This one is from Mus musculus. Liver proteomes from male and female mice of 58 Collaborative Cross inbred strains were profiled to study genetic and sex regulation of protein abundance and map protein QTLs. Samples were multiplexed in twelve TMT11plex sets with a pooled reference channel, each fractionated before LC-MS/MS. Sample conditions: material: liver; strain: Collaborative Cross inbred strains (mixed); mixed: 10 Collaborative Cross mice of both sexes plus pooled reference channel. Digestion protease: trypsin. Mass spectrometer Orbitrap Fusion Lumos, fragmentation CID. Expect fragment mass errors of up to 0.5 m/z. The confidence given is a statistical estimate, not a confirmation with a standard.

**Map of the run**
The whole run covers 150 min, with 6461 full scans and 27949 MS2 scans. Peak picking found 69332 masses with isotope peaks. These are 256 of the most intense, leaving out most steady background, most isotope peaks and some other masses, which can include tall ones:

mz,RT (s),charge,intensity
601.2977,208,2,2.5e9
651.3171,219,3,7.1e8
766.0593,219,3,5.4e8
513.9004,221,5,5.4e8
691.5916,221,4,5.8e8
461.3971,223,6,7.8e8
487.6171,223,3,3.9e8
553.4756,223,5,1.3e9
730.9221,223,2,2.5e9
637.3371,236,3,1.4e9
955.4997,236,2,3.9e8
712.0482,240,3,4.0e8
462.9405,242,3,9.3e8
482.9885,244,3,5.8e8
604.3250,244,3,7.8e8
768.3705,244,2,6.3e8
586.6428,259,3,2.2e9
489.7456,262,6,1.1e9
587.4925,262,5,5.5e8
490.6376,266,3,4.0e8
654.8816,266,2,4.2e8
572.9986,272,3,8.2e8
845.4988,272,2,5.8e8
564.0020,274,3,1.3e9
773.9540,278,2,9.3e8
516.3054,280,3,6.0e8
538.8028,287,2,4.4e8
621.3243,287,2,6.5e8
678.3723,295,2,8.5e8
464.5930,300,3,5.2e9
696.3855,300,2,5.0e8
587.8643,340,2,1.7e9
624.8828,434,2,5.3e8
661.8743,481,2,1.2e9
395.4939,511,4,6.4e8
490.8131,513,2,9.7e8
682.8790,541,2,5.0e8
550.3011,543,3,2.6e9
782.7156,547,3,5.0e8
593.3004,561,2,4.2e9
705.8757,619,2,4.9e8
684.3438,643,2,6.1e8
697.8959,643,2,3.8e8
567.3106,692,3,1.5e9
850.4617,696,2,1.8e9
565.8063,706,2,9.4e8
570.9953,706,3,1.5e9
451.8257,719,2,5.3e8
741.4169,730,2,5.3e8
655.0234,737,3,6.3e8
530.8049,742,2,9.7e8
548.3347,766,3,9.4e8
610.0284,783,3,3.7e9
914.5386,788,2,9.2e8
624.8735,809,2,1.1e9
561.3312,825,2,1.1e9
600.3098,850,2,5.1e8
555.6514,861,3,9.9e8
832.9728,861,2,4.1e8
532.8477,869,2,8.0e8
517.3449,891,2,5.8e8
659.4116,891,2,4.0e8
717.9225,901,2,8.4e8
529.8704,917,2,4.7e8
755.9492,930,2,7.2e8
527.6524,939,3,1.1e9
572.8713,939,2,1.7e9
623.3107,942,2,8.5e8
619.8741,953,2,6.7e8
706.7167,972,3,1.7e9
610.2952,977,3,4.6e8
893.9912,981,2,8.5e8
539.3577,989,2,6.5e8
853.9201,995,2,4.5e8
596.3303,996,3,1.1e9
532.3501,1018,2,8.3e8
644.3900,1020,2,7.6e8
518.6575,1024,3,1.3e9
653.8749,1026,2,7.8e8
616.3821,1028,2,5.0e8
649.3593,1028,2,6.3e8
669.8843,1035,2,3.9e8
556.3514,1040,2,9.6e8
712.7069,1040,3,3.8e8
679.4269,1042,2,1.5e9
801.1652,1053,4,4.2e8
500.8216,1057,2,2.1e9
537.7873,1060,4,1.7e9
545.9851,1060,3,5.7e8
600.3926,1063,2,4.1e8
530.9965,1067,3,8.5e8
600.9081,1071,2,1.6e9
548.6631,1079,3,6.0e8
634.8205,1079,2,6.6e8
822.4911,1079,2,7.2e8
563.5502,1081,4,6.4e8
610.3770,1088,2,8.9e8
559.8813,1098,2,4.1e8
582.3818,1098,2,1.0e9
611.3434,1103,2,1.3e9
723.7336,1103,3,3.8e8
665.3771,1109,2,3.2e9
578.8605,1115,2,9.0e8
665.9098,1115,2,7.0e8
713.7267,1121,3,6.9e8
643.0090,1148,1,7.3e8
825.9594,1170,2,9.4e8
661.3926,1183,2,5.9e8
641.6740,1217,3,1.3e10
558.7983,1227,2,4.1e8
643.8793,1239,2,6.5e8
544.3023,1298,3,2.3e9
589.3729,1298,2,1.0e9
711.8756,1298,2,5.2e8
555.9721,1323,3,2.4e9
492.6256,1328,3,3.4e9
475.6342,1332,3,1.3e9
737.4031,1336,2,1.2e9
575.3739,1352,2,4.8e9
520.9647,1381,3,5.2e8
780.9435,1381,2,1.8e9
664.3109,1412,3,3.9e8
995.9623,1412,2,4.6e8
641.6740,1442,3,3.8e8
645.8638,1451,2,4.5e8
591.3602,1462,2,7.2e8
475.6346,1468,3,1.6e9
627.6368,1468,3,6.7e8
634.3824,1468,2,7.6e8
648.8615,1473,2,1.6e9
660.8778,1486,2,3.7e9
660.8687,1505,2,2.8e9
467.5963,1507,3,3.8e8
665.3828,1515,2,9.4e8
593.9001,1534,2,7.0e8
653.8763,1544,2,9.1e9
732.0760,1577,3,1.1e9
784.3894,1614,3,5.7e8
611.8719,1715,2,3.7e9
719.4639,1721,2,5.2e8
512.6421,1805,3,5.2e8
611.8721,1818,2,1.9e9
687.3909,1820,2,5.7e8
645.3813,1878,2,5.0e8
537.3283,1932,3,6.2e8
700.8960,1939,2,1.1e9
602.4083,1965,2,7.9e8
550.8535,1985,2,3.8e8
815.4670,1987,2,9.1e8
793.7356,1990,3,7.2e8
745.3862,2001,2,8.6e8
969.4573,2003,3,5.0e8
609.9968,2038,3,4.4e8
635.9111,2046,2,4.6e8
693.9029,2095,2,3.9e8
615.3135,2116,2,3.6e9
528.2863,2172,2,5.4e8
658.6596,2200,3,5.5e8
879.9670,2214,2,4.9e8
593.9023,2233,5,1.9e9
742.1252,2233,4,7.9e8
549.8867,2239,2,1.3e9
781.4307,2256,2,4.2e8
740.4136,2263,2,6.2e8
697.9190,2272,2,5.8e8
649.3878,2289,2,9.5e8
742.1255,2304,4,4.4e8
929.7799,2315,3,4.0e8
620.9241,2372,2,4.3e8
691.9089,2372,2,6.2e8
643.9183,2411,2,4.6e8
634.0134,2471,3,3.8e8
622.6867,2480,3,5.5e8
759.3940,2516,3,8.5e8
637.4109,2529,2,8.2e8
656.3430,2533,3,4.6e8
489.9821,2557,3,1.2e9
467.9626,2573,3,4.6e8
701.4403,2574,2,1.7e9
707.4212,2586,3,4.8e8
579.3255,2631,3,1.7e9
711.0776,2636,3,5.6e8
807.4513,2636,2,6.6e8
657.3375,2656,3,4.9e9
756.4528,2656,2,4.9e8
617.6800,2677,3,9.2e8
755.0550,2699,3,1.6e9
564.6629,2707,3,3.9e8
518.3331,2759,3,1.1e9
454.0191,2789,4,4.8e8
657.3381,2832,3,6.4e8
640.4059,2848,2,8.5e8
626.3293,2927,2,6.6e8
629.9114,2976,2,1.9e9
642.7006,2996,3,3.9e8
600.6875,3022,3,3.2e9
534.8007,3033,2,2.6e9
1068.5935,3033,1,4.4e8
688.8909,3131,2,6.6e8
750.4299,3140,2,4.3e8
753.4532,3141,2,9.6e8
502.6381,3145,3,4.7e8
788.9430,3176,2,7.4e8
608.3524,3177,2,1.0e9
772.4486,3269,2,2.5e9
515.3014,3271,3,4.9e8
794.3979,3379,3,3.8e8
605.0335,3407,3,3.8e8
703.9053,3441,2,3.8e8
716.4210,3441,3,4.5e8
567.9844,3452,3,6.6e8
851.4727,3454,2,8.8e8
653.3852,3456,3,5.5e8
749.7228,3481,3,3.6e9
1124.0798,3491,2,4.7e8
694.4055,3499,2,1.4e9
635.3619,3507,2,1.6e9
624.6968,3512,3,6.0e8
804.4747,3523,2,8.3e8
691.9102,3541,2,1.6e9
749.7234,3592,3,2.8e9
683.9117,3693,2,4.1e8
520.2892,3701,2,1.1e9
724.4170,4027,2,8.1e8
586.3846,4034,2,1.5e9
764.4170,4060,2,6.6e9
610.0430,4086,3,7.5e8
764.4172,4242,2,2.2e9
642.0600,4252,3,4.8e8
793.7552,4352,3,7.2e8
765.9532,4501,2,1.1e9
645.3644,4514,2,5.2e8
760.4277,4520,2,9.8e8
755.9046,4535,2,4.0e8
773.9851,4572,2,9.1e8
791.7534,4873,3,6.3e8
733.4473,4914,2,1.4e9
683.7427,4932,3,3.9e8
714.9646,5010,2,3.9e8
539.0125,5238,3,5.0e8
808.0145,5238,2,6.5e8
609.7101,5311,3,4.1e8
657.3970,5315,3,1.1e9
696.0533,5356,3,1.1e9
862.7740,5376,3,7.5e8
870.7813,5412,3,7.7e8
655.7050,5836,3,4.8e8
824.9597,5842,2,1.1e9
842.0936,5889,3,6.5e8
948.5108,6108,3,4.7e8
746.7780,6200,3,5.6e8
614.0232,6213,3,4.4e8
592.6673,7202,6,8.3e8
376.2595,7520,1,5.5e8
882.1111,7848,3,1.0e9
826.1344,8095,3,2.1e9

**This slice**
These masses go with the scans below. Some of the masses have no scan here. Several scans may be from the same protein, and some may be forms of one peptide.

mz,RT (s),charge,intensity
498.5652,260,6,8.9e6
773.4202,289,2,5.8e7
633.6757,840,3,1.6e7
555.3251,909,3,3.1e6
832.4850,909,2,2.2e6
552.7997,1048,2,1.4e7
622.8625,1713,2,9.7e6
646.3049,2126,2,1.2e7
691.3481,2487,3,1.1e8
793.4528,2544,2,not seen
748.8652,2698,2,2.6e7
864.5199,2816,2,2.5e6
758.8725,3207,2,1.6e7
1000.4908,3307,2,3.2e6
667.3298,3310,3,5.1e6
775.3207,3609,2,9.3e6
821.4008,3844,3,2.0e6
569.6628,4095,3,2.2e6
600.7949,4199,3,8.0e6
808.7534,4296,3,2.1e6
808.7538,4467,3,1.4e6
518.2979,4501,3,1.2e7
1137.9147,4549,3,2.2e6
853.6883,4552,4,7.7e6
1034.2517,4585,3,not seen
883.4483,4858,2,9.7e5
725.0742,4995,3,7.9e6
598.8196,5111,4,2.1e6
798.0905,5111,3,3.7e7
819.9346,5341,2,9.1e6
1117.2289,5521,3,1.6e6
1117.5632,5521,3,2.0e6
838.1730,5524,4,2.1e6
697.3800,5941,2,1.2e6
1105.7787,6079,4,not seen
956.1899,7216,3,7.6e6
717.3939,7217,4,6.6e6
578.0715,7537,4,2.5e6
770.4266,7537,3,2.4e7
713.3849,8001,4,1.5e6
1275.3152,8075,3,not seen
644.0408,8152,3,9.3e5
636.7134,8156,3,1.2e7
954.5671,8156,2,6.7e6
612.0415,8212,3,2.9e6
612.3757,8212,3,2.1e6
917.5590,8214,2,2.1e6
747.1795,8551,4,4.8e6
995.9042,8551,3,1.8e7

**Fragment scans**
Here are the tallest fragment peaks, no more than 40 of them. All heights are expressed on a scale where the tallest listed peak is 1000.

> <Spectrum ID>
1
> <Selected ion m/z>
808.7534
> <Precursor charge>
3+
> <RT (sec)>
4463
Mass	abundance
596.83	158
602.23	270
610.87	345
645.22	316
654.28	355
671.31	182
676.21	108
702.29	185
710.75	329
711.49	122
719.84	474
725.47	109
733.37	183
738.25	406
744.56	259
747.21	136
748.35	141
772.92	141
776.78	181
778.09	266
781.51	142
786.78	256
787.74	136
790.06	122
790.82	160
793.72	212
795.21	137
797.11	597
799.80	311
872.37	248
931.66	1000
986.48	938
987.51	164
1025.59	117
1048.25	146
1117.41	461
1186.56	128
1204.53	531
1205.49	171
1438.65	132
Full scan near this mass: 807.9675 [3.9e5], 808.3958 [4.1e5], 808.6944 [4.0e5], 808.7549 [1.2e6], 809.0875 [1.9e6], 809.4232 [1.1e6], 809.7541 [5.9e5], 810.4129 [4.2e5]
Interpretation: [+229.1629]-VVGGC[+57.0215]VANPHSWPW[+31.9898]QISLR
Assignment confidence: probable
Runners-up: none found
Identified fragments: {"b10^2": 610.87, "b11-18^2": 645.22, "b11^2": 654.28, "y10^2": 671.31, "b5": 702.29, "y11^2": 719.84, "b12^2": 747.21, "y12^2": 776.78, "b13-18^2": 786.78, "b7": 872.37, "b8": 986.48, "b8 iso1": 987.51, "b16^2": 1025.59, "y18^2": 1048.25, "y8": 1117.41, "y9-18": 1186.56, "y9": 1204.53, "y9 iso1": 1205.49, "y11": 1438.65}

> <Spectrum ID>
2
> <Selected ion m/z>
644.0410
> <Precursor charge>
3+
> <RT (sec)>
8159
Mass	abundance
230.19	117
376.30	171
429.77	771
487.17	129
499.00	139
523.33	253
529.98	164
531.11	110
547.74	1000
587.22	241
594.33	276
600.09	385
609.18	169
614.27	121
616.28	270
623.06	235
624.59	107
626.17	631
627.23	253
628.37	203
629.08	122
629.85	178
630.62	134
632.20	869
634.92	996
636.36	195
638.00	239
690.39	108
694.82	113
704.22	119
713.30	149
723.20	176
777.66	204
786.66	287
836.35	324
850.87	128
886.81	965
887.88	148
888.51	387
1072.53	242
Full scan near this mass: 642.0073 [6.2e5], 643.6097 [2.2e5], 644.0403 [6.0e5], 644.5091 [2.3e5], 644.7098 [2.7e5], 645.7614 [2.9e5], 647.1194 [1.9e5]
Interpretation: [+229.1629]-EQLLPFDLSIFK[+229.1629] and a sodium ion in place of a proton (+21.982 Da), position not fixed by the fragments
Assignment confidence: probable
Runners-up: none found
Identified fragments: {"y1": 376.30, "b2 or y6^2": 487.17, "y2": 523.33, "b7^2": 547.74, "b3": 600.09, "y8^2": 609.18, "y3": 636.36, "p-18^3": 638.00, "b10^2": 704.22, "b4": 713.30, "y4": 723.20, "y11^2": 786.66, "y5": 836.35}

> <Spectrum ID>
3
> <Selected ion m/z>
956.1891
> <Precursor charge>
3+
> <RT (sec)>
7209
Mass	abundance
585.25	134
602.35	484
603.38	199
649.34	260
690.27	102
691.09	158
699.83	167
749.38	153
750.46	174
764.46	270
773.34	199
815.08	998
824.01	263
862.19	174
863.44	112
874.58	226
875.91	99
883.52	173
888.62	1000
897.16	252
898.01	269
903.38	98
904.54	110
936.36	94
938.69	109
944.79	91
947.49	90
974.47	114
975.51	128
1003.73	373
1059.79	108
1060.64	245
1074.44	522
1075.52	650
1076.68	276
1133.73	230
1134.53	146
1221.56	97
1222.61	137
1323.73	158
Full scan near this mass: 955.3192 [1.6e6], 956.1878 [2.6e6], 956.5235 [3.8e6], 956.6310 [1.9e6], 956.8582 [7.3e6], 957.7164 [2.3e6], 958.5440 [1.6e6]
Interpretation: [+229.1629]-VAYVQLAHGQTFTFPDLFPEK[+229.1629]
Assignment confidence: secure
Runners-up: none found
Identified fragments: {"y3-17 or b9^2": 585.25, "y3": 602.35, "y3 iso1": 603.38, "b11-18^2": 690.27, "b11^2": 699.83, "y4": 749.38, "b5-17 or b12^2": 773.34, "y5": 862.19, "b14^2": 897.16, "b6": 903.38, "y14^2": 947.49, "b7": 974.47, "b17^2": 1059.79, "y7": 1074.44, "y8": 1221.56}

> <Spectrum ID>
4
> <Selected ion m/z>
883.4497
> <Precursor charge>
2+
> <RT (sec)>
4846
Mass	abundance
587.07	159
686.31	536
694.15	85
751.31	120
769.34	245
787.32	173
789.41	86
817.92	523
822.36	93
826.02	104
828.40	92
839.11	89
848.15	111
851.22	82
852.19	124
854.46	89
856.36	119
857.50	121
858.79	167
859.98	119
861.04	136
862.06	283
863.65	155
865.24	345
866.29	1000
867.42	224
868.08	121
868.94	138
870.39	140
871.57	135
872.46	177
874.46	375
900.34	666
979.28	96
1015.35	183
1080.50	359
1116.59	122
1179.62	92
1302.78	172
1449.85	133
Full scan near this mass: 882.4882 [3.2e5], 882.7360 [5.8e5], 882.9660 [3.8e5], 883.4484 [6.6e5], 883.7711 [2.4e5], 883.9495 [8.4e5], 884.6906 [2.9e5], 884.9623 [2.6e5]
Interpretation: [+229.1629]-EEVVTIDTWM[+15.9949]QGL
Assignment confidence: secure
Runners-up: none found
Identified fragments: {"b3": 587.07, "b4": 686.31, "y6": 751.31, "b5-18": 769.34, "b5": 787.32, "y7": 866.29, "y7 iso1": 867.42, "a6": 872.46, "p-18^2": 874.46, "b6": 900.34, "y8": 979.28, "b7": 1015.35, "y9": 1080.50, "b8": 1116.59, "y10": 1179.62, "b9": 1302.78}

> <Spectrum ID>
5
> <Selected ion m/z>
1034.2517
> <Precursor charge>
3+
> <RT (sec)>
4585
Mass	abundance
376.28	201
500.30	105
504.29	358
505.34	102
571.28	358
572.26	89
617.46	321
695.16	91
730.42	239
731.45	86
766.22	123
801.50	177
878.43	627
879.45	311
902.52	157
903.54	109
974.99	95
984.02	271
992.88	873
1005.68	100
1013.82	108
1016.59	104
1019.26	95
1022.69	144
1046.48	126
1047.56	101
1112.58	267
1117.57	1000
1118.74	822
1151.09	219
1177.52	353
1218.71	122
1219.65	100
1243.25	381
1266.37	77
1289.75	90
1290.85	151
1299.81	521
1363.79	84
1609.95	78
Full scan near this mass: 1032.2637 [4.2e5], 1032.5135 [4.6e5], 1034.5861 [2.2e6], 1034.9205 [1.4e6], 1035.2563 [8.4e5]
Interpretation: [+229.1629]-AAQAPPLPAAPPNTDAVASTQTALLQK[+229.1629]
Assignment confidence: secure
Runners-up: none found
Identified fragments: {"y1": 376.28, "b3": 500.30, "y2": 504.29, "y2 iso1": 505.34, "b4": 571.28, "b4 iso1": 572.26, "y3": 617.46, "y11^2": 695.16, "y4": 730.42, "y4 iso1": 731.45, "y5": 801.50, "b7": 878.43, "b7 iso1": 879.45, "y6": 902.52, "y6 iso1": 903.54, "y17-17^2 or y17-18^2": 984.02, "y17^2": 992.88, "y18-18^2": 1019.26, "b9": 1046.48, "b9 iso1": 1047.56, "y20^2": 1112.58, "b10": 1117.57, "b10 iso1": 1118.74, "b22^2": 1151.09, "y9": 1218.71, "y9 iso1": 1219.65, "y10": 1289.75}

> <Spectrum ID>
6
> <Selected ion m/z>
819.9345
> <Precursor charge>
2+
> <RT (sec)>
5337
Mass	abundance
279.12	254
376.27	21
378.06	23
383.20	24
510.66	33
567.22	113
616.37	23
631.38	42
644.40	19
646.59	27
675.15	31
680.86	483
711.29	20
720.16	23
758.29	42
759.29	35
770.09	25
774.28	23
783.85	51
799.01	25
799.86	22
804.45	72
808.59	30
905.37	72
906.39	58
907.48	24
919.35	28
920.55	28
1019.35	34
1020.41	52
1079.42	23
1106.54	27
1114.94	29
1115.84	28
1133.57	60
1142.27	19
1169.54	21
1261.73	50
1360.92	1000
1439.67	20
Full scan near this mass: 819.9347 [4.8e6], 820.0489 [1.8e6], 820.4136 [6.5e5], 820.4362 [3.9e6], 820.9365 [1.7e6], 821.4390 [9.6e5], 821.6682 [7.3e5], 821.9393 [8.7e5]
Interpretation: [+229.1629]-TTLASAMDIQVPY
Assignment confidence: secure
Runners-up: none found
Identified fragments: {"y2": 279.12, "y3": 378.06, "b4": 616.37, "b6": 774.28, "b7": 905.37, "y8-17": 919.35, "b8": 1020.41, "b9": 1133.57, "b10": 1261.73, "b11": 1360.92, "b12-18": 1439.67}

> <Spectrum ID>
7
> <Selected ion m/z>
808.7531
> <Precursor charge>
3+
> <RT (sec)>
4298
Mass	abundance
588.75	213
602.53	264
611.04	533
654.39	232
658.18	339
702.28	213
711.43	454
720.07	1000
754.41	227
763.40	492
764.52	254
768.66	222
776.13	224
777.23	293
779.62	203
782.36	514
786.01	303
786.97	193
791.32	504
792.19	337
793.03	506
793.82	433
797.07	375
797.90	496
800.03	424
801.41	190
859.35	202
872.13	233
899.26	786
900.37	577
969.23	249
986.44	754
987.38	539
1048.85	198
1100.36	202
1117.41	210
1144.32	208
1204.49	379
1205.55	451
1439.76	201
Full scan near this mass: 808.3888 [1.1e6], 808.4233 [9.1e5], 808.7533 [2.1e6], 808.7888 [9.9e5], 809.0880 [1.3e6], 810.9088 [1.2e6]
Same precursor as scan 1, but 3 min earlier. A modification may sit on another residue here, which would move the fragments between the two sites. Shared peaks include scan 1's b7, b8, b10^2, b11^2, y8, y9, y11^2 and y12^2.
Interpretation: [+229.1629]-VVGGC[+57.0215]VANPHSW[+31.9898]PWQISLR
Assignment confidence: probable
Runners-up: none found
Identified fragments: {"b10^2": 611.04, "b11^2": 654.39, "b5": 702.28, "y11^2": 720.07, "b12-18^2": 754.41, "b12^2": 763.40, "y12^2": 777.23, "b6": 801.41, "b7": 872.13, "y7": 899.26, "y7 iso1": 900.37, "b15^2 or b8-17": 969.23, "b8": 986.44, "b8 iso1": 987.38, "y18^2": 1048.85, "y8-17": 1100.36, "y8": 1117.41, "y9": 1204.49}

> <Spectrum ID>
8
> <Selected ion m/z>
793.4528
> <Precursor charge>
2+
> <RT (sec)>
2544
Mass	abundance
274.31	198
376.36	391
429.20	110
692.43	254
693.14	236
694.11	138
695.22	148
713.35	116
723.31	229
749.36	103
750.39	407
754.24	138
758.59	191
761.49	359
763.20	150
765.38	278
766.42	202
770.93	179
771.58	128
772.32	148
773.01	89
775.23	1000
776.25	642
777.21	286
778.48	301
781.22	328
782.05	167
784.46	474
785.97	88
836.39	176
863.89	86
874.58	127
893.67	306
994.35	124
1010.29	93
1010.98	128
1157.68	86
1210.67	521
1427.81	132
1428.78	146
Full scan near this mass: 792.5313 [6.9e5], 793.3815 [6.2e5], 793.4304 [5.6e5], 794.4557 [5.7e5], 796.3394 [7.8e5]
Interpretation: [+229.1629]-AQFFLGTTN[+0.9840]K[+229.1629]
Assignment confidence: secure
Runners-up: none found
Identified fragments: {"y1": 376.36, "b2": 429.20, "y4": 693.14, "y4 iso1": 694.11, "b4": 723.31, "y5": 750.39, "p-18^2": 784.46, "b5": 836.39, "b6": 893.67, "b7": 994.35, "y8": 1157.68, "b9": 1210.67}

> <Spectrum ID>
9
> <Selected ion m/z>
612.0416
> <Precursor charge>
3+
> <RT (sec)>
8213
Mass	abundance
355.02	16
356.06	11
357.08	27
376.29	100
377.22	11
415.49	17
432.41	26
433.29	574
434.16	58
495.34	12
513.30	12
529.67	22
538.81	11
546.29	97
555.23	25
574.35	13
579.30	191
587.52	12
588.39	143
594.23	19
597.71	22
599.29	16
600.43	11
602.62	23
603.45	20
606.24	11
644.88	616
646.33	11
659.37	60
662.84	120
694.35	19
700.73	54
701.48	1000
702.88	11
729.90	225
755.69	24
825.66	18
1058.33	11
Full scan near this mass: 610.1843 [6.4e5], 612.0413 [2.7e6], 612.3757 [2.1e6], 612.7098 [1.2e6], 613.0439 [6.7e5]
Interpretation: [+229.1629]-VGLDVFESVLLGK[+229.1629]
Assignment confidence: probable
Runners-up: none found
Identified fragments: {"y1": 376.29, "y1 iso1": 377.22, "y2": 433.29, "y2 iso1": 434.16, "b8-18^2": 529.67, "y3": 546.29, "b9-18^2": 579.30, "b9^2": 588.39, "b10^2": 644.88, "b11^2": 701.48, "b12^2": 729.90}

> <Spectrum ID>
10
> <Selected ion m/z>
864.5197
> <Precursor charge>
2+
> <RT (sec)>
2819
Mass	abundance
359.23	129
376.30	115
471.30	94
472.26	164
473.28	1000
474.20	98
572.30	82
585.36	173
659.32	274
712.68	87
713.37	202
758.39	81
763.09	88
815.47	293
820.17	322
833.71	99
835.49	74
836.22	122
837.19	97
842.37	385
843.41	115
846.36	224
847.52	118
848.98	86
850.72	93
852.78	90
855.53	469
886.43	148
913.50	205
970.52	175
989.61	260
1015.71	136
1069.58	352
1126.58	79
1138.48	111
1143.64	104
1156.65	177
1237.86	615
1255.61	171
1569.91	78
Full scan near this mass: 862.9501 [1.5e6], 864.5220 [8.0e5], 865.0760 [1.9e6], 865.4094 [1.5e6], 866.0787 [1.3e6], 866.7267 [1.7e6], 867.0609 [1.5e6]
Interpretation: [+229.1629]-ELLQEAGVSVPK[+229.1629]
Assignment confidence: secure
Runners-up: none found
Identified fragments: {"b1": 359.23, "y1": 376.30, "b2": 472.26, "y2": 473.28, "y2 iso1": 474.20, "y3 or y9^2": 572.30, "b3": 585.36, "y4": 659.32, "b4": 713.37, "y5": 758.39, "y6": 815.47, "b5": 842.37, "b5 iso1": 843.41, "p-18^2": 855.53, "y7": 886.43, "b6": 913.50, "b7": 970.52, "y8": 1015.71, "b8": 1069.58, "y9-17": 1126.58, "y9": 1143.64, "b9": 1156.65, "b10": 1255.61}

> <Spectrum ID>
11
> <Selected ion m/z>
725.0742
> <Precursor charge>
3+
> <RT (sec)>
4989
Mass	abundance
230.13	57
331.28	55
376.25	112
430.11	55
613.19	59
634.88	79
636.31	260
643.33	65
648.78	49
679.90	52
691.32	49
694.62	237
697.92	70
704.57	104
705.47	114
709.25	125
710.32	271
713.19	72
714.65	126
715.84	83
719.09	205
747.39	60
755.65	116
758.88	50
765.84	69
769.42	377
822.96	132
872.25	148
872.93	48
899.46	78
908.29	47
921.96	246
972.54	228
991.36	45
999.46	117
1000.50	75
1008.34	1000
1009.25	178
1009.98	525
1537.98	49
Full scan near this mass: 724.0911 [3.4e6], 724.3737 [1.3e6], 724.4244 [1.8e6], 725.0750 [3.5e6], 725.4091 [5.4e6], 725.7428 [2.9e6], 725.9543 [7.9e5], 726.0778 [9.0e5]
Interpretation: [+229.1629]-LAEALDLFERQM[+15.9949]LK[+229.1629] with a sodium ion in place of a proton (+21.982 Da); the site is not settled
Assignment confidence: outside chance
Runners-up: none found
Identified fragments: {"y1": 376.25, "y3 or b4": 636.31, "b10^2": 705.47, "y9^2": 713.19, "p-18^3": 719.09, "y4-17": 747.39, "y10^2 or b11^2": 769.42, "y12-17^2": 872.25, "b13^2": 899.46}

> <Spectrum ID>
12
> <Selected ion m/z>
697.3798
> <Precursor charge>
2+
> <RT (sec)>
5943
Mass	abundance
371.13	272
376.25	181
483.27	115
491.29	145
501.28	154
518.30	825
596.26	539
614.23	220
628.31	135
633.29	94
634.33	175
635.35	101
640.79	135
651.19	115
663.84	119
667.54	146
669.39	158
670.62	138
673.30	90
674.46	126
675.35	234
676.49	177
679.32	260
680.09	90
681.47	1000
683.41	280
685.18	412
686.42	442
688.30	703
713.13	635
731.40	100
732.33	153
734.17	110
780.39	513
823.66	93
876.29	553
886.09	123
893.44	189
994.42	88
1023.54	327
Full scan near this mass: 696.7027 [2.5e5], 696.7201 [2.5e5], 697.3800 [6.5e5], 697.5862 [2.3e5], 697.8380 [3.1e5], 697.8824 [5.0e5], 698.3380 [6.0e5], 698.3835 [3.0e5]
Interpretation: [+42.0106]-PPYTIVYFPVR
Assignment confidence: secure
Runners-up: none found
Identified fragments: {"y3": 371.13, "b4-18": 483.27, "b4 or y4-17": 501.28, "y4": 518.30, "b5-18": 596.26, "b5": 614.23, "y5": 681.47, "p-18^2": 688.30, "b6": 713.13, "y6": 780.39, "b7": 876.29, "y7": 893.44, "y8": 994.42, "b8": 1023.54}

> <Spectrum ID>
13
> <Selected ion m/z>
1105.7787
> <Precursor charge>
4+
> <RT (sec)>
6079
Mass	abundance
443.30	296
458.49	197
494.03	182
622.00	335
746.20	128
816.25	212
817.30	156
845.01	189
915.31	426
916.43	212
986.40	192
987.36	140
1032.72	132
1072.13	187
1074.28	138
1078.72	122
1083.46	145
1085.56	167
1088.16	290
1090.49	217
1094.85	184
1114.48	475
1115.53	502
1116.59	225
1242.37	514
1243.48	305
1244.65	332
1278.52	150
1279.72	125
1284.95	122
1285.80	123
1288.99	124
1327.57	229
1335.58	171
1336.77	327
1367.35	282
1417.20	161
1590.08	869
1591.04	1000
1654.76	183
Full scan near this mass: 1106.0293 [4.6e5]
Interpretation: [+229.1629]-GGGGSAEAVAQQPSYVYSC[+57.0215]DPYTLAYYGYPYNALIGPNR isolated at M+1
Assignment confidence: uncertain
Runners-up: [+229.1629]-GGGGSAEAVAQQPSYVYSC[+57.0215]DPYTLAYYGYPYN[+0.9840]ALIGPNR [outside chance]
The extra dalton could be deamidation or an isotope peak.
Identified fragments for the first candidate: {"y4": 443.30, "b12^2": 622.00, "b8": 816.25, "b16^2": 845.01, "b9": 915.31, "b9 iso1": 916.43, "b10": 986.40, "b10 iso1": 987.36, "y10 or b11": 1114.48, "b12": 1242.37, "b12 iso1": 1243.48, "y22^2": 1284.95, "b24-18^2": 1335.58}

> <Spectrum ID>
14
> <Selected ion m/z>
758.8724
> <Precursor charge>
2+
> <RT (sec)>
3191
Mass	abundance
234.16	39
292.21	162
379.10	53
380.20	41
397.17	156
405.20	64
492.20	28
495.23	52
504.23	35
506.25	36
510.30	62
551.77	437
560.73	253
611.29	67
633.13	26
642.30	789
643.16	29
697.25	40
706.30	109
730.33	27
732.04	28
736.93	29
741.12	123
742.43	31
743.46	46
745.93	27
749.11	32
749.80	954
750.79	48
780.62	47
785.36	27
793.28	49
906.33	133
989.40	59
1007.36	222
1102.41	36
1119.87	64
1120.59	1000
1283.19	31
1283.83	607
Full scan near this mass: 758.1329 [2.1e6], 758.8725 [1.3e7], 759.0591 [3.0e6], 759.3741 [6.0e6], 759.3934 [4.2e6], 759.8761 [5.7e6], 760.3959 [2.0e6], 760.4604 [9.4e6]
Interpretation: [+229.1629]-FEDGDLTLYQS
Assignment confidence: secure
Runners-up: none found
Identified fragments: {"y2": 234.16, "y3-18": 379.10, "y3": 397.17, "y4-18": 492.20, "b2": 506.25, "y4": 510.30, "y5": 611.29, "y6-18": 706.30, "p-18^2": 749.80, "b5": 793.28, "b6": 906.33, "b7-18": 989.40, "b7": 1007.36, "b8-18": 1102.41, "b8": 1120.59, "b9": 1283.83}

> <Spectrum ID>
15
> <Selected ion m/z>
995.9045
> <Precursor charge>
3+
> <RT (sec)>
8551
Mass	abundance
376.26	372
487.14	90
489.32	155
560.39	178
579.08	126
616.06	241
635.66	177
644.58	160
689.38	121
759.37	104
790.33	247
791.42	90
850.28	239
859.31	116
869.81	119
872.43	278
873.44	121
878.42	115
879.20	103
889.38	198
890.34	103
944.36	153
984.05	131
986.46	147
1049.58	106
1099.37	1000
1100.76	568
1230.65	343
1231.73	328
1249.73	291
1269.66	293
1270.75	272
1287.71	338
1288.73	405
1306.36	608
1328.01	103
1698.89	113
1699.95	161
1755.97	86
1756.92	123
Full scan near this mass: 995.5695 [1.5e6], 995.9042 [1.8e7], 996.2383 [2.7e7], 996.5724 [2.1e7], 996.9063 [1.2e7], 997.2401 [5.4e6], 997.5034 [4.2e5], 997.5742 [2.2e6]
Interpretation: [+229.1629]-SITDIINIGIGGSDLGPLMVTEALK[+229.1629]
Assignment confidence: secure
Runners-up: none found
Identified fragments: {"y1": 376.26, "y2": 489.32, "y3": 560.39, "y9^2": 616.06, "y10^2": 644.58, "y4": 689.38, "b5": 759.37, "y5": 790.33, "y5 iso1": 791.42, "y15^2": 859.31, "b6": 872.43, "b6 iso1": 873.44, "b16^2": 878.42, "y6": 889.38, "y6 iso1": 890.34, "y17^2": 944.36, "b18^2": 984.05, "b7": 986.46, "b8": 1099.37, "y9": 1230.65, "y9 iso1": 1231.73, "b10 or y10-18": 1269.66, "y10": 1287.71, "b15": 1698.89, "b16": 1755.97}

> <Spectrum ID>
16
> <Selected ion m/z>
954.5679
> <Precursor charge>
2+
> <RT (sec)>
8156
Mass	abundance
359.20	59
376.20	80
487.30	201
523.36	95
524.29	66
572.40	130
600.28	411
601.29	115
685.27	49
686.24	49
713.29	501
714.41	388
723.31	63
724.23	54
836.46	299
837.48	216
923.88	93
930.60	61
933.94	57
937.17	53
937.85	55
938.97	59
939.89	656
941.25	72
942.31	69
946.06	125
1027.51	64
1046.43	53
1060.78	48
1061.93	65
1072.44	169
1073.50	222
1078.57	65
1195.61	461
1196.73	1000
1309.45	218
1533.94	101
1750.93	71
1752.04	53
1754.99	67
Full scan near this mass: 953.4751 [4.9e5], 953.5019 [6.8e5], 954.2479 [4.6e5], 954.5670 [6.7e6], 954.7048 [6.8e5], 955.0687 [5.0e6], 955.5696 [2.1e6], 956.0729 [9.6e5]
Against scan 2, the neutral mass is about 21.98 Da lighter. Shared peaks include scan 2's b3, b4, y1, y2, y4 and y5.
Interpretation: [+229.1629]-EQLLPFDLSIFK[+229.1629]
Assignment confidence: secure
Runners-up: none found
Identified fragments: {"y1": 376.20, "b2": 487.30, "y2": 523.36, "a3": 572.40, "b3": 600.28, "b3 iso1": 601.29, "a4": 685.27, "b4": 713.29, "y4": 723.31, "y5": 836.46, "b7": 1072.44, "y8": 1195.61}

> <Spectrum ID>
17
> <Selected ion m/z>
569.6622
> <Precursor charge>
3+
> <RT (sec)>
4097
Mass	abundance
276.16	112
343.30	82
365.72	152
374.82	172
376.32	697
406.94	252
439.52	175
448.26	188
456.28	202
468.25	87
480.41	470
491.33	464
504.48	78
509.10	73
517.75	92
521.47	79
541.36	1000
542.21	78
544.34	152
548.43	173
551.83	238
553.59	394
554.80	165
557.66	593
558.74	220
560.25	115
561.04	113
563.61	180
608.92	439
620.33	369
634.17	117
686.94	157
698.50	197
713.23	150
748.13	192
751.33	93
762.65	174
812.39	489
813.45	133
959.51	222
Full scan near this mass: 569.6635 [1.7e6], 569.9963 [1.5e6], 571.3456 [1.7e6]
Interpretation: [+229.1629]-LGVVDVFQEDK[+229.1629]
Assignment confidence: secure
Runners-up: none found
Identified fragments: {"b1": 343.30, "y4^2": 374.82, "y1": 376.32, "b6^2": 406.94, "y5^2": 448.26, "b7^2": 480.41, "y2": 491.33, "b8^2": 544.34, "b9^2": 608.92, "y3": 620.33, "b5": 713.23, "y4": 748.13, "b6": 812.39, "b6 iso1": 813.45, "b7": 959.51}

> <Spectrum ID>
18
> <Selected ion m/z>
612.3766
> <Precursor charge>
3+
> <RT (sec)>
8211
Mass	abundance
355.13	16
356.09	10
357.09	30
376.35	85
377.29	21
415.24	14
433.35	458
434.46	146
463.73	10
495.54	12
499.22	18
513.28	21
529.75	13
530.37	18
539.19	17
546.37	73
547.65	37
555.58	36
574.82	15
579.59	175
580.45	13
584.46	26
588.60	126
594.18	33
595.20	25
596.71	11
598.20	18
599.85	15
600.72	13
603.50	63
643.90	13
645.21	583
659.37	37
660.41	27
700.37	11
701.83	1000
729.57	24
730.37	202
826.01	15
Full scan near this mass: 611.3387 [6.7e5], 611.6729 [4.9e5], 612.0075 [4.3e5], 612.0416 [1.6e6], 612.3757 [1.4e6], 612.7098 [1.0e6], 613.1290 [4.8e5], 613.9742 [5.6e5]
Interpretation: [+229.1629]-VGLDVFESVLLGK[+229.1629] isolated at M+1
Assignment confidence: probable
Runners-up: none found
Identified fragments: {"y1": 376.35, "y1 iso1": 377.29, "y2": 433.35, "y2 iso1": 434.46, "y3": 546.37, "b9-18^2": 579.59, "b9^2": 588.60, "b10^2": 645.21, "b11^2": 701.83, "b12^2": 730.37}

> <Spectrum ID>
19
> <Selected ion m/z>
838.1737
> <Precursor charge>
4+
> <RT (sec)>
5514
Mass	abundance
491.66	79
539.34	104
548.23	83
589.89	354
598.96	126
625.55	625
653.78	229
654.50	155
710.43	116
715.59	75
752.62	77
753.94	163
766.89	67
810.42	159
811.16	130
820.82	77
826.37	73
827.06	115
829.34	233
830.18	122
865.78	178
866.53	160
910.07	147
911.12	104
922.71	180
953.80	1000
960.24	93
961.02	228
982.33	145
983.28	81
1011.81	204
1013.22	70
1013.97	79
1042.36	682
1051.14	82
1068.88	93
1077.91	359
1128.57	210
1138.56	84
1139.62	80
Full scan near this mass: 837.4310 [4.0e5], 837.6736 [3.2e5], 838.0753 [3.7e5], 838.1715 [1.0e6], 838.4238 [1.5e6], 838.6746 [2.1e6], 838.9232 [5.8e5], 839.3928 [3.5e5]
Interpretation: [+229.1629]-C[+57.0215]GDYEGALTAYTQALSLGATPQDQAILHR
Assignment confidence: probable
Runners-up: none found
Identified fragments: {"b7^2": 491.66, "y10^2": 589.89, "y11^2": 625.55, "y12^2": 653.78, "y13^2": 710.43, "y21^3": 752.62, "y14^2": 753.94, "y15^2": 810.42, "a5": 826.37, "b14^2": 865.78, "y17^2": 910.07, "b15^2": 922.71, "b7": 982.33, "b7 iso1": 983.28, "y19^2": 1042.36, "b18^2": 1051.14}

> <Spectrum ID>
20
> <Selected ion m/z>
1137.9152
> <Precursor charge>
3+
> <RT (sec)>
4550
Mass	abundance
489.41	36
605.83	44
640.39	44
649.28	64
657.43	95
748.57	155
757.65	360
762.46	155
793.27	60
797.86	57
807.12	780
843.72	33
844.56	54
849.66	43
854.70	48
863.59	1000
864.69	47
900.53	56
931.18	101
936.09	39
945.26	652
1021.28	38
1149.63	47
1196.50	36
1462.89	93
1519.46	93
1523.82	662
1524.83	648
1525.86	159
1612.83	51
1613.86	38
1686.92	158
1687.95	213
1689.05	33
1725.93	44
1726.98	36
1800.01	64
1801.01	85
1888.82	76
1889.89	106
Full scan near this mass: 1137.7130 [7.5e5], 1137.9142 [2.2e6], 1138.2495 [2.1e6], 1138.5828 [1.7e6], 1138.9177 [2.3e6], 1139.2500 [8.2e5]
Interpretation: [+229.1629]-GSAVIHTDEASSEVLYPNYQSC[+57.0215]WVLK[+229.1629]
Assignment confidence: probable
Runners-up: none found
Identified fragments: {"y2": 489.41, "b10^2": 605.83, "b11^2": 649.28, "b5": 657.43, "b13-18^2": 748.57, "b13^2": 757.65, "y10^2": 762.46, "b14-18^2": 797.86, "b14^2": 807.12, "b15-18^2": 854.70, "b15^2": 863.59, "y12^2": 900.53, "b16-18^2": 936.09, "b16^2": 945.26, "y7": 1149.63, "y10": 1523.82, "y10 iso1": 1524.83, "b14": 1612.83, "b14 iso1": 1613.86, "y11": 1686.92, "b15": 1725.93, "b15 iso1": 1726.98, "y12": 1800.01, "y12 iso1": 1801.01}

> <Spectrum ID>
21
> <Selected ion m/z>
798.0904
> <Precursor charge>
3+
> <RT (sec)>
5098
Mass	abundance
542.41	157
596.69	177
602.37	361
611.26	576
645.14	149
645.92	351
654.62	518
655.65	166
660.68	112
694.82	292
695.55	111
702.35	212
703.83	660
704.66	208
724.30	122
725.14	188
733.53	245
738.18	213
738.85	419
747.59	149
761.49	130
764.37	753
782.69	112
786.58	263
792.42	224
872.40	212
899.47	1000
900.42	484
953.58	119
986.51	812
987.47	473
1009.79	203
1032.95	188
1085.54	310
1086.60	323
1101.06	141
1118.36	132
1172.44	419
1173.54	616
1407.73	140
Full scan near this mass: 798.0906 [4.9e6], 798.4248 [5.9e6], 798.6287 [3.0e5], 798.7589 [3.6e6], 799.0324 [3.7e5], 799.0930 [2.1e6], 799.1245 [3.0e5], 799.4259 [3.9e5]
Compared with scan 7, the neutral mass is about 31.99 Da lighter. Shared peaks include scan 7's b5, b7, b8, b10^2, b11^2 and y7. Shifted by that mass, divided by the ion's charge: scan 7's b12^2 to 747.59, y8 to 1085.54, y9 to 1172.44, y11^2 to 703.83, y18^2 to 1032.95.
Interpretation: [+229.1629]-VVGGC[+57.0215]VANPHSWPWQISLR
Assignment confidence: secure
Runners-up: none found
Identified fragments: {"b4 or b9^2": 542.41, "b10^2": 611.26, "b11^2": 654.62, "y11-18^2": 694.82, "b5": 702.35, "y11^2": 703.83, "b12^2": 747.59, "p-18^3": 792.42, "b7": 872.40, "y7": 899.47, "y7 iso1": 900.42, "b8": 986.51, "b8 iso1": 987.47, "b16^2": 1009.79, "y18^2": 1032.95, "y8": 1085.54, "b18-17^2 or b18-18^2": 1101.06, "y9": 1172.44}

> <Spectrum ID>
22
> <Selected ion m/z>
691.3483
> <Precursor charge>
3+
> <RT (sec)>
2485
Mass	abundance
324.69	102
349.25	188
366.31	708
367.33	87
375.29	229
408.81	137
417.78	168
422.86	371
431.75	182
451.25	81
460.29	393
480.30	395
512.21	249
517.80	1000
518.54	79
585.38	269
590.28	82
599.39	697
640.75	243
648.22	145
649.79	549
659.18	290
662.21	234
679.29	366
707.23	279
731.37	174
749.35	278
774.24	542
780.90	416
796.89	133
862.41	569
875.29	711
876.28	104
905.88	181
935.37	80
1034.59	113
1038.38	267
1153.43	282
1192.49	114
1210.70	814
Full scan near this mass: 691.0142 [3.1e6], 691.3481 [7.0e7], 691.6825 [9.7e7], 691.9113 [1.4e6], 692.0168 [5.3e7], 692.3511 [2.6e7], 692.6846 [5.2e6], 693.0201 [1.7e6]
Interpretation: [+229.1629]-HLPATIGDYTDFYSSR
Assignment confidence: secure
Runners-up: none found
Identified fragments: {"b4^2": 324.69, "y3": 349.25, "b5^2": 375.29, "b6^2": 431.75, "b7^2": 460.29, "b2": 480.30, "y4": 512.21, "b8^2": 517.80, "b9-18^2": 590.28, "b9^2": 599.39, "b10-18^2": 640.75, "b4": 648.22, "b10^2": 649.79, "y5": 659.18, "y11^2": 662.21, "b11^2": 707.23, "b5-18": 731.37, "b5": 749.35, "y6": 774.24, "b12^2": 780.90, "y14^2": 796.89, "b13^2 or b6": 862.41, "y7": 875.29, "y7 iso1": 876.28, "b14^2": 905.88, "b8": 1034.59, "y8": 1038.38, "y9": 1153.43}

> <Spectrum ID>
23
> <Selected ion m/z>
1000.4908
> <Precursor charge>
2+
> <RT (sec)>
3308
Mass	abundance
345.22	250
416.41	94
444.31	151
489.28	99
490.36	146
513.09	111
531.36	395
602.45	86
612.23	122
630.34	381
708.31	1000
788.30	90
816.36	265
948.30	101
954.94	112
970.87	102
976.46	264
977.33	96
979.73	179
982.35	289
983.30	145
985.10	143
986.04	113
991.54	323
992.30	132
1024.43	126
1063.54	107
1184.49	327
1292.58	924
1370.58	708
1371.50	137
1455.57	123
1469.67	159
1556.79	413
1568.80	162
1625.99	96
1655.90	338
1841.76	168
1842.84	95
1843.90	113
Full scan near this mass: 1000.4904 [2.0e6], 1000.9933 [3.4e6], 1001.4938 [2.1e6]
Interpretation: [+229.1629]-DVSVWC[+57.0215]SNDYLGISR
Assignment confidence: secure
Runners-up: none found
Identified fragments: {"b1": 345.22, "a2": 416.41, "b2": 444.31, "y9^2 or b3-18": 513.09, "b3": 531.36, "a4": 602.45, "b4-18": 612.23, "b4": 630.34, "y6": 708.31, "a5": 788.30, "b5": 816.36, "a6": 948.30, "b6": 976.46, "b6 iso1": 977.33, "p-18^2": 991.54, "y9": 1024.43, "b7": 1063.54, "y10": 1184.49, "b9": 1292.58, "y11": 1370.58, "y11 iso1": 1371.50, "b10": 1455.57, "y12": 1469.67, "y13": 1556.79, "b11": 1568.80, "y14": 1655.90}

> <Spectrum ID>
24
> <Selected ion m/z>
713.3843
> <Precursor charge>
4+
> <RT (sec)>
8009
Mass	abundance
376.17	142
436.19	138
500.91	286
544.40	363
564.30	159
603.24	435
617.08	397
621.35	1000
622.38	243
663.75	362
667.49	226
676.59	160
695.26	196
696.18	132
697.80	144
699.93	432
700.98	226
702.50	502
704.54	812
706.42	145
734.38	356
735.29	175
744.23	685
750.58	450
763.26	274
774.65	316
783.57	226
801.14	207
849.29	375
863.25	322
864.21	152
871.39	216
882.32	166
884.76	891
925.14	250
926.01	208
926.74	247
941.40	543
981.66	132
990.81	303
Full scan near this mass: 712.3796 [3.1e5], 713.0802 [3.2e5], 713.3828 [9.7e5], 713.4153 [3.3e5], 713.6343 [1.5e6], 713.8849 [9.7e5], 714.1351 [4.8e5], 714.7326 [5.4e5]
Interpretation: [+229.1629]-EEDLFHSYTTIMALVHLGTSK[+229.1629]
Assignment confidence: secure
Runners-up: none found
Identified fragments: {"y1": 376.17, "y6^2": 436.19, "b6^2 or y12^3": 500.91, "b7^2": 544.40, "y3": 564.30, "b3": 603.24, "y4": 621.35, "y4 iso1": 622.38, "b9^2": 676.59, "y11^2": 699.93, "b16^3 or y17-18^3": 706.42, "y5": 734.38, "y5 iso1": 735.29, "y12^2": 750.58, "b18^3": 763.26, "b11^2": 783.57, "y13^2": 801.14, "b12^2": 849.29, "b5": 863.25, "b5 iso1": 864.21, "y6": 871.39, "y14^2": 882.32, "b13^2": 884.76, "b14^2": 941.40, "b15-18^2": 981.66, "b15^2": 990.81}

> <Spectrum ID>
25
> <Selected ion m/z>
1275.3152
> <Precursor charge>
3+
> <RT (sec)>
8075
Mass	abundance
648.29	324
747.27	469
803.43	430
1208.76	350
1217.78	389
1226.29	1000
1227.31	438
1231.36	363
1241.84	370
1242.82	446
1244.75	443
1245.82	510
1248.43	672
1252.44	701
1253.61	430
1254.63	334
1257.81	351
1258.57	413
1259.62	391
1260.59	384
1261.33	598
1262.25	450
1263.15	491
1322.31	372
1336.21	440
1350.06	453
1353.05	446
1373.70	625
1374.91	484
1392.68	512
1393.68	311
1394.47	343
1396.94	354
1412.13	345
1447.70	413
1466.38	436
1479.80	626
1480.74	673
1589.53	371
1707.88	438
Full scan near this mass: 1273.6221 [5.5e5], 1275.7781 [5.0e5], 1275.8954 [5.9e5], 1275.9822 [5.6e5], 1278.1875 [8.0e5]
Interpretation: [+229.1629]-SSEDVPLTISDPDLGFLETVSPGYSIHTYLWR
Assignment confidence: uncertain
Runners-up: none found
Identified fragments: {"b4": 648.29, "b5 or y19^3": 747.27, "y21^2": 1226.29, "b10": 1258.57, "b10 iso1": 1259.62, "b11": 1373.70, "y11": 1392.68, "y11 iso1": 1393.68, "b26-18^2": 1466.38, "y12": 1479.80, "y12 iso1": 1480.74}

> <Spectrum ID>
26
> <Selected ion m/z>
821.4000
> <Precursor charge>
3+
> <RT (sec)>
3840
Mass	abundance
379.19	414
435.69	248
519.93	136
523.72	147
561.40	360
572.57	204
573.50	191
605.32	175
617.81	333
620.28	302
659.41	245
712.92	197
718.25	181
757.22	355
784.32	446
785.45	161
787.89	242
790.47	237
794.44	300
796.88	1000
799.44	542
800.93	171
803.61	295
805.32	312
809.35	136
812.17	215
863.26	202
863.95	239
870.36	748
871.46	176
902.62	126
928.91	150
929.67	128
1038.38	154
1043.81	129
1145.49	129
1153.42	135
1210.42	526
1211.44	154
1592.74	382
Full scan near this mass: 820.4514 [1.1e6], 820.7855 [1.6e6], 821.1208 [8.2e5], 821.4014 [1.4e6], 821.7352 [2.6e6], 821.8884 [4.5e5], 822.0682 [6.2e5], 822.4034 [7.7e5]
Relative to scan 22, this peptide measures about 390.16 Da heavier. Recurring here: scan 22's y5, y9 and y14^2. Moved by the same mass, divided by the ion's charge: that scan's b2 to 870.36 (b6 here), b9^2 to 794.44 (b13^2 here), b11^2 to 902.62 (b15^2 here).
Interpretation: [+229.1629]-SATMHLPATIGDYTDFYSSR
Assignment confidence: probable
Runners-up: none found
Identified fragments: {"b5^2": 379.19, "b6^2": 435.69, "b8^2 or y8^2": 519.93, "b10-18^2": 617.81, "b4": 620.28, "y5": 659.41, "y12^2 or b12^2": 712.92, "b5": 757.22, "y14-18^2": 787.89, "b13^2": 794.44, "y14^2": 796.88, "b6": 870.36, "b6 iso1": 871.46, "b15^2": 902.62, "y8 or b8": 1038.38, "y9": 1153.42, "y10": 1210.42, "y10 iso1": 1211.44, "y14": 1592.74}

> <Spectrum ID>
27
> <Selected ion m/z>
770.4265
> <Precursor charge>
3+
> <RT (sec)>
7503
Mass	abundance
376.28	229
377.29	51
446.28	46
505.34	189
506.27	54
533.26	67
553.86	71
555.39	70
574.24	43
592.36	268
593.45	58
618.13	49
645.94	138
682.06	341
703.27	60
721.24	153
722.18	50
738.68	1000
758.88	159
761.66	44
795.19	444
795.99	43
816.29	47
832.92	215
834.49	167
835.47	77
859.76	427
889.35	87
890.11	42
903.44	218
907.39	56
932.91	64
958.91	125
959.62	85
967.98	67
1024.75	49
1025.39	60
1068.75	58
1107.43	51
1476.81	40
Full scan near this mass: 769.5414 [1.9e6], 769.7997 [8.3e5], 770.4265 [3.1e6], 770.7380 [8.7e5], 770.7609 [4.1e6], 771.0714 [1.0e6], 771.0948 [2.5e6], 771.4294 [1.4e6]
Interpretation: [+229.1629]-LEAAYTDLQQILESEK[+229.1629]
Assignment confidence: probable
Runners-up: none found
Identified fragments: {"y1": 376.28, "y1 iso1": 377.29, "y2": 505.34, "y2 iso1": 506.27, "b8^2": 553.86, "y3": 592.36, "b9^2": 618.13, "b10^2": 682.06, "y4": 721.24, "y4 iso1": 722.18, "b11^2": 738.68, "y11-17^2": 758.88, "b12^2": 795.19, "y5": 834.49, "y5 iso1": 835.47, "b13^2": 859.76, "b14^2": 903.44, "b15-18^2 or b15-17^2": 958.91, "b15^2": 967.98}

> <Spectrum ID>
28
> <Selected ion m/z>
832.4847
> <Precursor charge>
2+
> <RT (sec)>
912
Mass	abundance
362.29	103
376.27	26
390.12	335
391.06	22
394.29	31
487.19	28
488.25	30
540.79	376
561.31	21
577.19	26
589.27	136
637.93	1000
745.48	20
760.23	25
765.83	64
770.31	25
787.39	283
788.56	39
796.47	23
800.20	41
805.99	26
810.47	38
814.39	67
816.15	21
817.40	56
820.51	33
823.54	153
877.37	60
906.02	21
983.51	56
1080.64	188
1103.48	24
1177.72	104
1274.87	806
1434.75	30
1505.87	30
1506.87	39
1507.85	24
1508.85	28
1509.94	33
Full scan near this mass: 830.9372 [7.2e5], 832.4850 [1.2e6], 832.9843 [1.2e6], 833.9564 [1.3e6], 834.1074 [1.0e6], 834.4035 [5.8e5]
Interpretation: [+229.1629]-C[+57.0215]PPPPVPLNSK[+229.1629]
Assignment confidence: secure
Runners-up: none found
Identified fragments: {"a1": 362.29, "y1": 376.27, "b1": 390.12, "b1 iso1": 391.06, "y5^2": 394.29, "b2": 487.19, "y8^2": 540.79, "y3": 577.19, "y9^2": 589.27, "y10^2": 637.93, "b5-18": 760.23, "y5-17": 770.31, "y5": 787.39, "y5 iso1": 788.56, "p-18^2": 823.54, "b6": 877.37, "y7": 983.51, "y8": 1080.64, "y9": 1177.72, "y10": 1274.87}

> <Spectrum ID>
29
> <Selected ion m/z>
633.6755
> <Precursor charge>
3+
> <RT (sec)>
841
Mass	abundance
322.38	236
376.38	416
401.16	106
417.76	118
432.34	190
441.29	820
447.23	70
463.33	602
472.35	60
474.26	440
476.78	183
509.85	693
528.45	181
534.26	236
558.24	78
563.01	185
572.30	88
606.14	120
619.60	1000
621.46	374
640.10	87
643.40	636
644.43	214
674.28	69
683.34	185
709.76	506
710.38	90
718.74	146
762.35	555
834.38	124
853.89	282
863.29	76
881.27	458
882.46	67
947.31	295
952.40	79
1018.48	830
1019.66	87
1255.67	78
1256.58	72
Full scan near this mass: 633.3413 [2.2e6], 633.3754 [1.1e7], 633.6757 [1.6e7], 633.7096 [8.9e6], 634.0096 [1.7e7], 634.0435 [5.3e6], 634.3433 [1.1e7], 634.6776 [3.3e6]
Interpretation: [+229.1629]-MTQPM[+15.9949]IAPYSASK[+229.1629]
Assignment confidence: favoured
Runners-up: [+229.1629]-M[+15.9949]TQPMIAPYSASK[+229.1629] [outside chance]
These differ only in where the modification sits.
Identified fragments for the first candidate: {"y1": 376.38, "b5^2": 417.76, "y6-18^2": 432.34, "y6^2": 441.29, "y2": 463.33, "b6^2": 474.26, "y7^2": 476.78, "b7^2": 509.85, "y3": 534.26, "b8^2": 558.24, "b3-18": 572.30, "y4": 621.46, "b9^2": 640.10, "b10-18^2": 674.28, "b10^2": 683.34, "b11-18^2": 709.76, "b11^2": 718.74, "b12^2": 762.35, "b5": 834.38, "y6": 881.27, "y6 iso1": 882.46, "b6": 947.31, "y7": 952.40, "b7": 1018.48, "b7 iso1": 1019.66}

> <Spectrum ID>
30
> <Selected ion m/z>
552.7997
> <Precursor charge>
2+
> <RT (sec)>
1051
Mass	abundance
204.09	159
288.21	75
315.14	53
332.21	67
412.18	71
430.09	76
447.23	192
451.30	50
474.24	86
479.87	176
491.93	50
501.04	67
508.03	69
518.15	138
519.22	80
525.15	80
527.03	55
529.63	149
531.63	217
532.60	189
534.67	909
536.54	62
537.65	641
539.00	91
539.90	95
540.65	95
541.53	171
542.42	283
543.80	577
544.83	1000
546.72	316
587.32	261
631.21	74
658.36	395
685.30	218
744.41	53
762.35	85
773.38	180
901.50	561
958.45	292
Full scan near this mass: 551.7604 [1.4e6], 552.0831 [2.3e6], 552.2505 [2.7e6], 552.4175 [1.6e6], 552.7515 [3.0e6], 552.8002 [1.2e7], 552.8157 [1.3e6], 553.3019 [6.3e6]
Interpretation: [+229.1629]-MLLADQGQ
Assignment confidence: secure
Runners-up: none found
Identified fragments: {"y2": 204.09, "y3-17": 315.14, "y3": 332.21, "y4-17": 430.09, "y4": 447.23, "b2": 474.24, "y5": 518.15, "p-18^2": 543.80, "b3": 587.32, "y6": 631.21, "b4": 658.36, "y7": 744.41, "b5": 773.38, "b6": 901.50, "b7": 958.45}

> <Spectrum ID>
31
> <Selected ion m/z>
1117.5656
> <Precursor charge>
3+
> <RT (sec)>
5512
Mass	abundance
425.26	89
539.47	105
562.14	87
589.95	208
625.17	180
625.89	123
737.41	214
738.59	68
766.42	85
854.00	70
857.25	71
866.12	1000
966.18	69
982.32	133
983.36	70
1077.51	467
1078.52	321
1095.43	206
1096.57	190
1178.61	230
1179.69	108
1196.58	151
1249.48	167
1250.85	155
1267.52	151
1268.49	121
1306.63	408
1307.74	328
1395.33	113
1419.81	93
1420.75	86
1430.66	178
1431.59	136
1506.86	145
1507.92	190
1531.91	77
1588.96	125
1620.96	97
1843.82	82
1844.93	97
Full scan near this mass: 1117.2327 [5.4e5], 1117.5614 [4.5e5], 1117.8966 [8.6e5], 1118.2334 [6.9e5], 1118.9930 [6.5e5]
Interpretation: [+229.1629]-C[+57.0215]GDYEGALTAYTQALSLGATPQDQAILHR isolated at M+1
Assignment confidence: probable
Runners-up: none found
Identified fragments: {"y3": 425.26, "y9^2": 539.47, "b3": 562.14, "y10^2": 589.95, "y6": 737.41, "y6 iso1": 738.59, "b12^2": 766.42, "b14^2": 866.12, "b16^2": 966.18, "b7": 982.32, "b7 iso1": 983.36, "y9": 1077.51, "y9 iso1": 1078.52, "b8": 1095.43, "y10": 1178.61, "y10 iso1": 1179.69, "b9": 1196.58, "b10": 1267.52, "b10 iso1": 1268.49, "y12": 1306.63, "y12 iso1": 1307.74, "y13": 1419.81, "y13 iso1": 1420.75, "b11": 1430.66, "b11 iso1": 1431.59, "y14": 1506.86, "b15": 1843.82, "b15 iso1": 1844.93}

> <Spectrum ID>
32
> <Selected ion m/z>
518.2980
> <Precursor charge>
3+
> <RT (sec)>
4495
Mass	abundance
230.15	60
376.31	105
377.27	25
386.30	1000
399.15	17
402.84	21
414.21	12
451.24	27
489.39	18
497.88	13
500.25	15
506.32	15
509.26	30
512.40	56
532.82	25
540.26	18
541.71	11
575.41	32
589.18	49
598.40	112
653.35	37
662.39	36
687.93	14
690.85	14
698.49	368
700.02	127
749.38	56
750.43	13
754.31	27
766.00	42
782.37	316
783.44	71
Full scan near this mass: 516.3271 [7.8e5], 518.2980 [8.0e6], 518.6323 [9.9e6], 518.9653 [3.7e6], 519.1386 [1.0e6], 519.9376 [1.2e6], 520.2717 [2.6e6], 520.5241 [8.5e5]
Interpretation: [+229.1629]-FYLEPYLK[+229.1629] plus a sodium ion in place of a proton (+21.982 Da), site not determined
Assignment confidence: uncertain
Runners-up: none found
Identified fragments: {"y1": 376.31, "b1": 377.27, "b4^2": 402.84, "y2": 489.39, "b6^2": 532.82, "b2": 540.26, "b3": 653.35, "y4": 749.38, "y4 iso1": 750.43}

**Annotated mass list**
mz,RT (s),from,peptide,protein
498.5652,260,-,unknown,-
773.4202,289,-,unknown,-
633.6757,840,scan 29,[+229.1629]-MTQPM[+15.9949]IAPYSASK[+229.1629] (site uncertain),Hsd11b1
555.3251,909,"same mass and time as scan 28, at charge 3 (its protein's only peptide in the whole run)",[+229.1629]-C[+57.0215]PPPPVPLNSK[+229.1629],F13b (rests on one peptide)
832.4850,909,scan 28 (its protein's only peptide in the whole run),[+229.1629]-C[+57.0215]PPPPVPLNSK[+229.1629],F13b (rests on one peptide)
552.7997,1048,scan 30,[+229.1629]-MLLADQGQ,Gstp1 (or a close relative)
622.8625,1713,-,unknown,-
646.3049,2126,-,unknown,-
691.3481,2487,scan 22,[+229.1629]-HLPATIGDYTDFYSSR,Fah
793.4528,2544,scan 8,[+229.1629]-AQFFLGTTN[+0.9840]K[+229.1629],Armc1
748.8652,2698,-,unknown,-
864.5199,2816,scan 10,[+229.1629]-ELLQEAGVSVPK[+229.1629],Sucla2
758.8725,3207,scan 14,[+229.1629]-FEDGDLTLYQS,Gstp1 (or a close relative)
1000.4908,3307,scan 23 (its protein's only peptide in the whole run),[+229.1629]-DVSVWC[+57.0215]SNDYLGISR,Alas2 (rests on one peptide)
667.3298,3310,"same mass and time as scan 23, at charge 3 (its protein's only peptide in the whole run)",[+229.1629]-DVSVWC[+57.0215]SNDYLGISR,Alas2 (rests on one peptide)
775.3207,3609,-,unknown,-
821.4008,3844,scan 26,[+229.1629]-SATMHLPATIGDYTDFYSSR,Fah
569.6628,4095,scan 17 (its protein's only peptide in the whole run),[+229.1629]-LGVVDVFQEDK[+229.1629],Serpinb9 (rests on one peptide)
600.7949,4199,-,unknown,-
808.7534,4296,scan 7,[+229.1629]-VVGGC[+57.0215]VANPHSW[+31.9898]PWQISLR,Plg
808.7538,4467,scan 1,[+229.1629]-VVGGC[+57.0215]VANPHSWPW[+31.9898]QISLR,Plg
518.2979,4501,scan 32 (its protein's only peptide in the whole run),[+229.1629]-FYLEPYLK[+229.1629] + a sodium ion in place of a proton (+21.982 Da) (site open) (only a guess),"Uqcrb, if the peptide is right (rests on one peptide)"
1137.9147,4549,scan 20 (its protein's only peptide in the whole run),[+229.1629]-GSAVIHTDEASSEVLYPNYQSC[+57.0215]WVLK[+229.1629],Acp6 (rests on one peptide)
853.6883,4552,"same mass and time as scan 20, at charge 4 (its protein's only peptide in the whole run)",[+229.1629]-GSAVIHTDEASSEVLYPNYQSC[+57.0215]WVLK[+229.1629],Acp6 (rests on one peptide)
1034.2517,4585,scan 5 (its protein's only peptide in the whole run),[+229.1629]-AAQAPPLPAAPPNTDAVASTQTALLQK[+229.1629],Znrd2 (rests on one peptide)
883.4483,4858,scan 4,[+229.1629]-EEVVTIDTWM[+15.9949]QGL,Gstp1 (or a close relative)
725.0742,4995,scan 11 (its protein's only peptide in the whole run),"[+229.1629]-LAEALDLFERQM[+15.9949]LK[+229.1629] and a sodium ion in place of a proton (+21.982 Da), position not fixed by the fragments (only a guess)","Ptcd1, if the peptide is right (rests on one peptide)"
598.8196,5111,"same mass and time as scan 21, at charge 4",[+229.1629]-VVGGC[+57.0215]VANPHSWPWQISLR,Plg
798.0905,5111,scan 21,[+229.1629]-VVGGC[+57.0215]VANPHSWPWQISLR,Plg
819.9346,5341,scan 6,[+229.1629]-TTLASAMDIQVPY,Thnsl2
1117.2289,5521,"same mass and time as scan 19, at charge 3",[+229.1629]-C[+57.0215]GDYEGALTAYTQALSLGATPQDQAILHR,Unc45a
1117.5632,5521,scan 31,[+229.1629]-C[+57.0215]GDYEGALTAYTQALSLGATPQDQAILHR isolated at M+1,Unc45a
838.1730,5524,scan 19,[+229.1629]-C[+57.0215]GDYEGALTAYTQALSLGATPQDQAILHR,Unc45a
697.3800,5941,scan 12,[+42.0106]-PPYTIVYFPVR,Gstp1
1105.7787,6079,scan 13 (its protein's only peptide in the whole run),[+229.1629]-GGGGSAEAVAQQPSYVYSC[+57.0215]DPYTLAYYGYPYNALIGPNR isolated at M+1 (only a guess),"Rbm47, if the peptide is right (rests on one peptide)"
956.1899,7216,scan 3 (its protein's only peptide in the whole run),[+229.1629]-VAYVQLAHGQTFTFPDLFPEK[+229.1629],Mrpl23 (rests on one peptide)
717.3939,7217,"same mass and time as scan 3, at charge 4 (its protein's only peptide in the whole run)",[+229.1629]-VAYVQLAHGQTFTFPDLFPEK[+229.1629],Mrpl23 (rests on one peptide)
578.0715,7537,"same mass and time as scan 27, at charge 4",[+229.1629]-LEAAYTDLQQILESEK[+229.1629],Tbca
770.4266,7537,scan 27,[+229.1629]-LEAAYTDLQQILESEK[+229.1629],Tbca
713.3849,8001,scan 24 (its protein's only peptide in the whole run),[+229.1629]-EEDLFHSYTTIMALVHLGTSK[+229.1629],Fbxo22 (rests on one peptide)
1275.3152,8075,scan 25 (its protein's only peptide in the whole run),[+229.1629]-SSEDVPLTISDPDLGFLETVSPGYSIHTYLWR (uncertain),"Gba1, if the peptide is right (rests on one peptide)"
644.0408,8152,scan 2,[+229.1629]-EQLLPFDLSIFK[+229.1629] + a sodium ion in place of a proton (+21.982 Da) (site open),Nisch
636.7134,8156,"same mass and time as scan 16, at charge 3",[+229.1629]-EQLLPFDLSIFK[+229.1629],Nisch
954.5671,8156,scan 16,[+229.1629]-EQLLPFDLSIFK[+229.1629],Nisch
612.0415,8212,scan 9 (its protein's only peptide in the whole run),[+229.1629]-VGLDVFESVLLGK[+229.1629],Naaladl2 (rests on one peptide)
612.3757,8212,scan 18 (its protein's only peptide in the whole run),[+229.1629]-VGLDVFESVLLGK[+229.1629] isolated at M+1,Naaladl2 (rests on one peptide)
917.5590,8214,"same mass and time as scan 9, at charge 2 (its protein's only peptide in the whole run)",[+229.1629]-VGLDVFESVLLGK[+229.1629],Naaladl2 (rests on one peptide)
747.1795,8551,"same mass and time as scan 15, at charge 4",[+229.1629]-SITDIINIGIGGSDLGPLMVTEALK[+229.1629],Gpi
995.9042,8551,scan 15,[+229.1629]-SITDIINIGIGGSDLGPLMVTEALK[+229.1629],Gpi

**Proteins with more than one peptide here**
- Scans 4, 12, 14 and 30: 4 peptides of Glutathione S-transferase P 1 (Gstp1, P19157). These scans cover residues 2-12, 20-27, 31-43 and 56-66 of its 210 residues. 3 of the peptides could also come from a close relative.
- Scans 22 and 26: 2 peptides of Fumarylacetoacetase (Fah, P35505). These scans cover residues 112-131 of its 419 residues.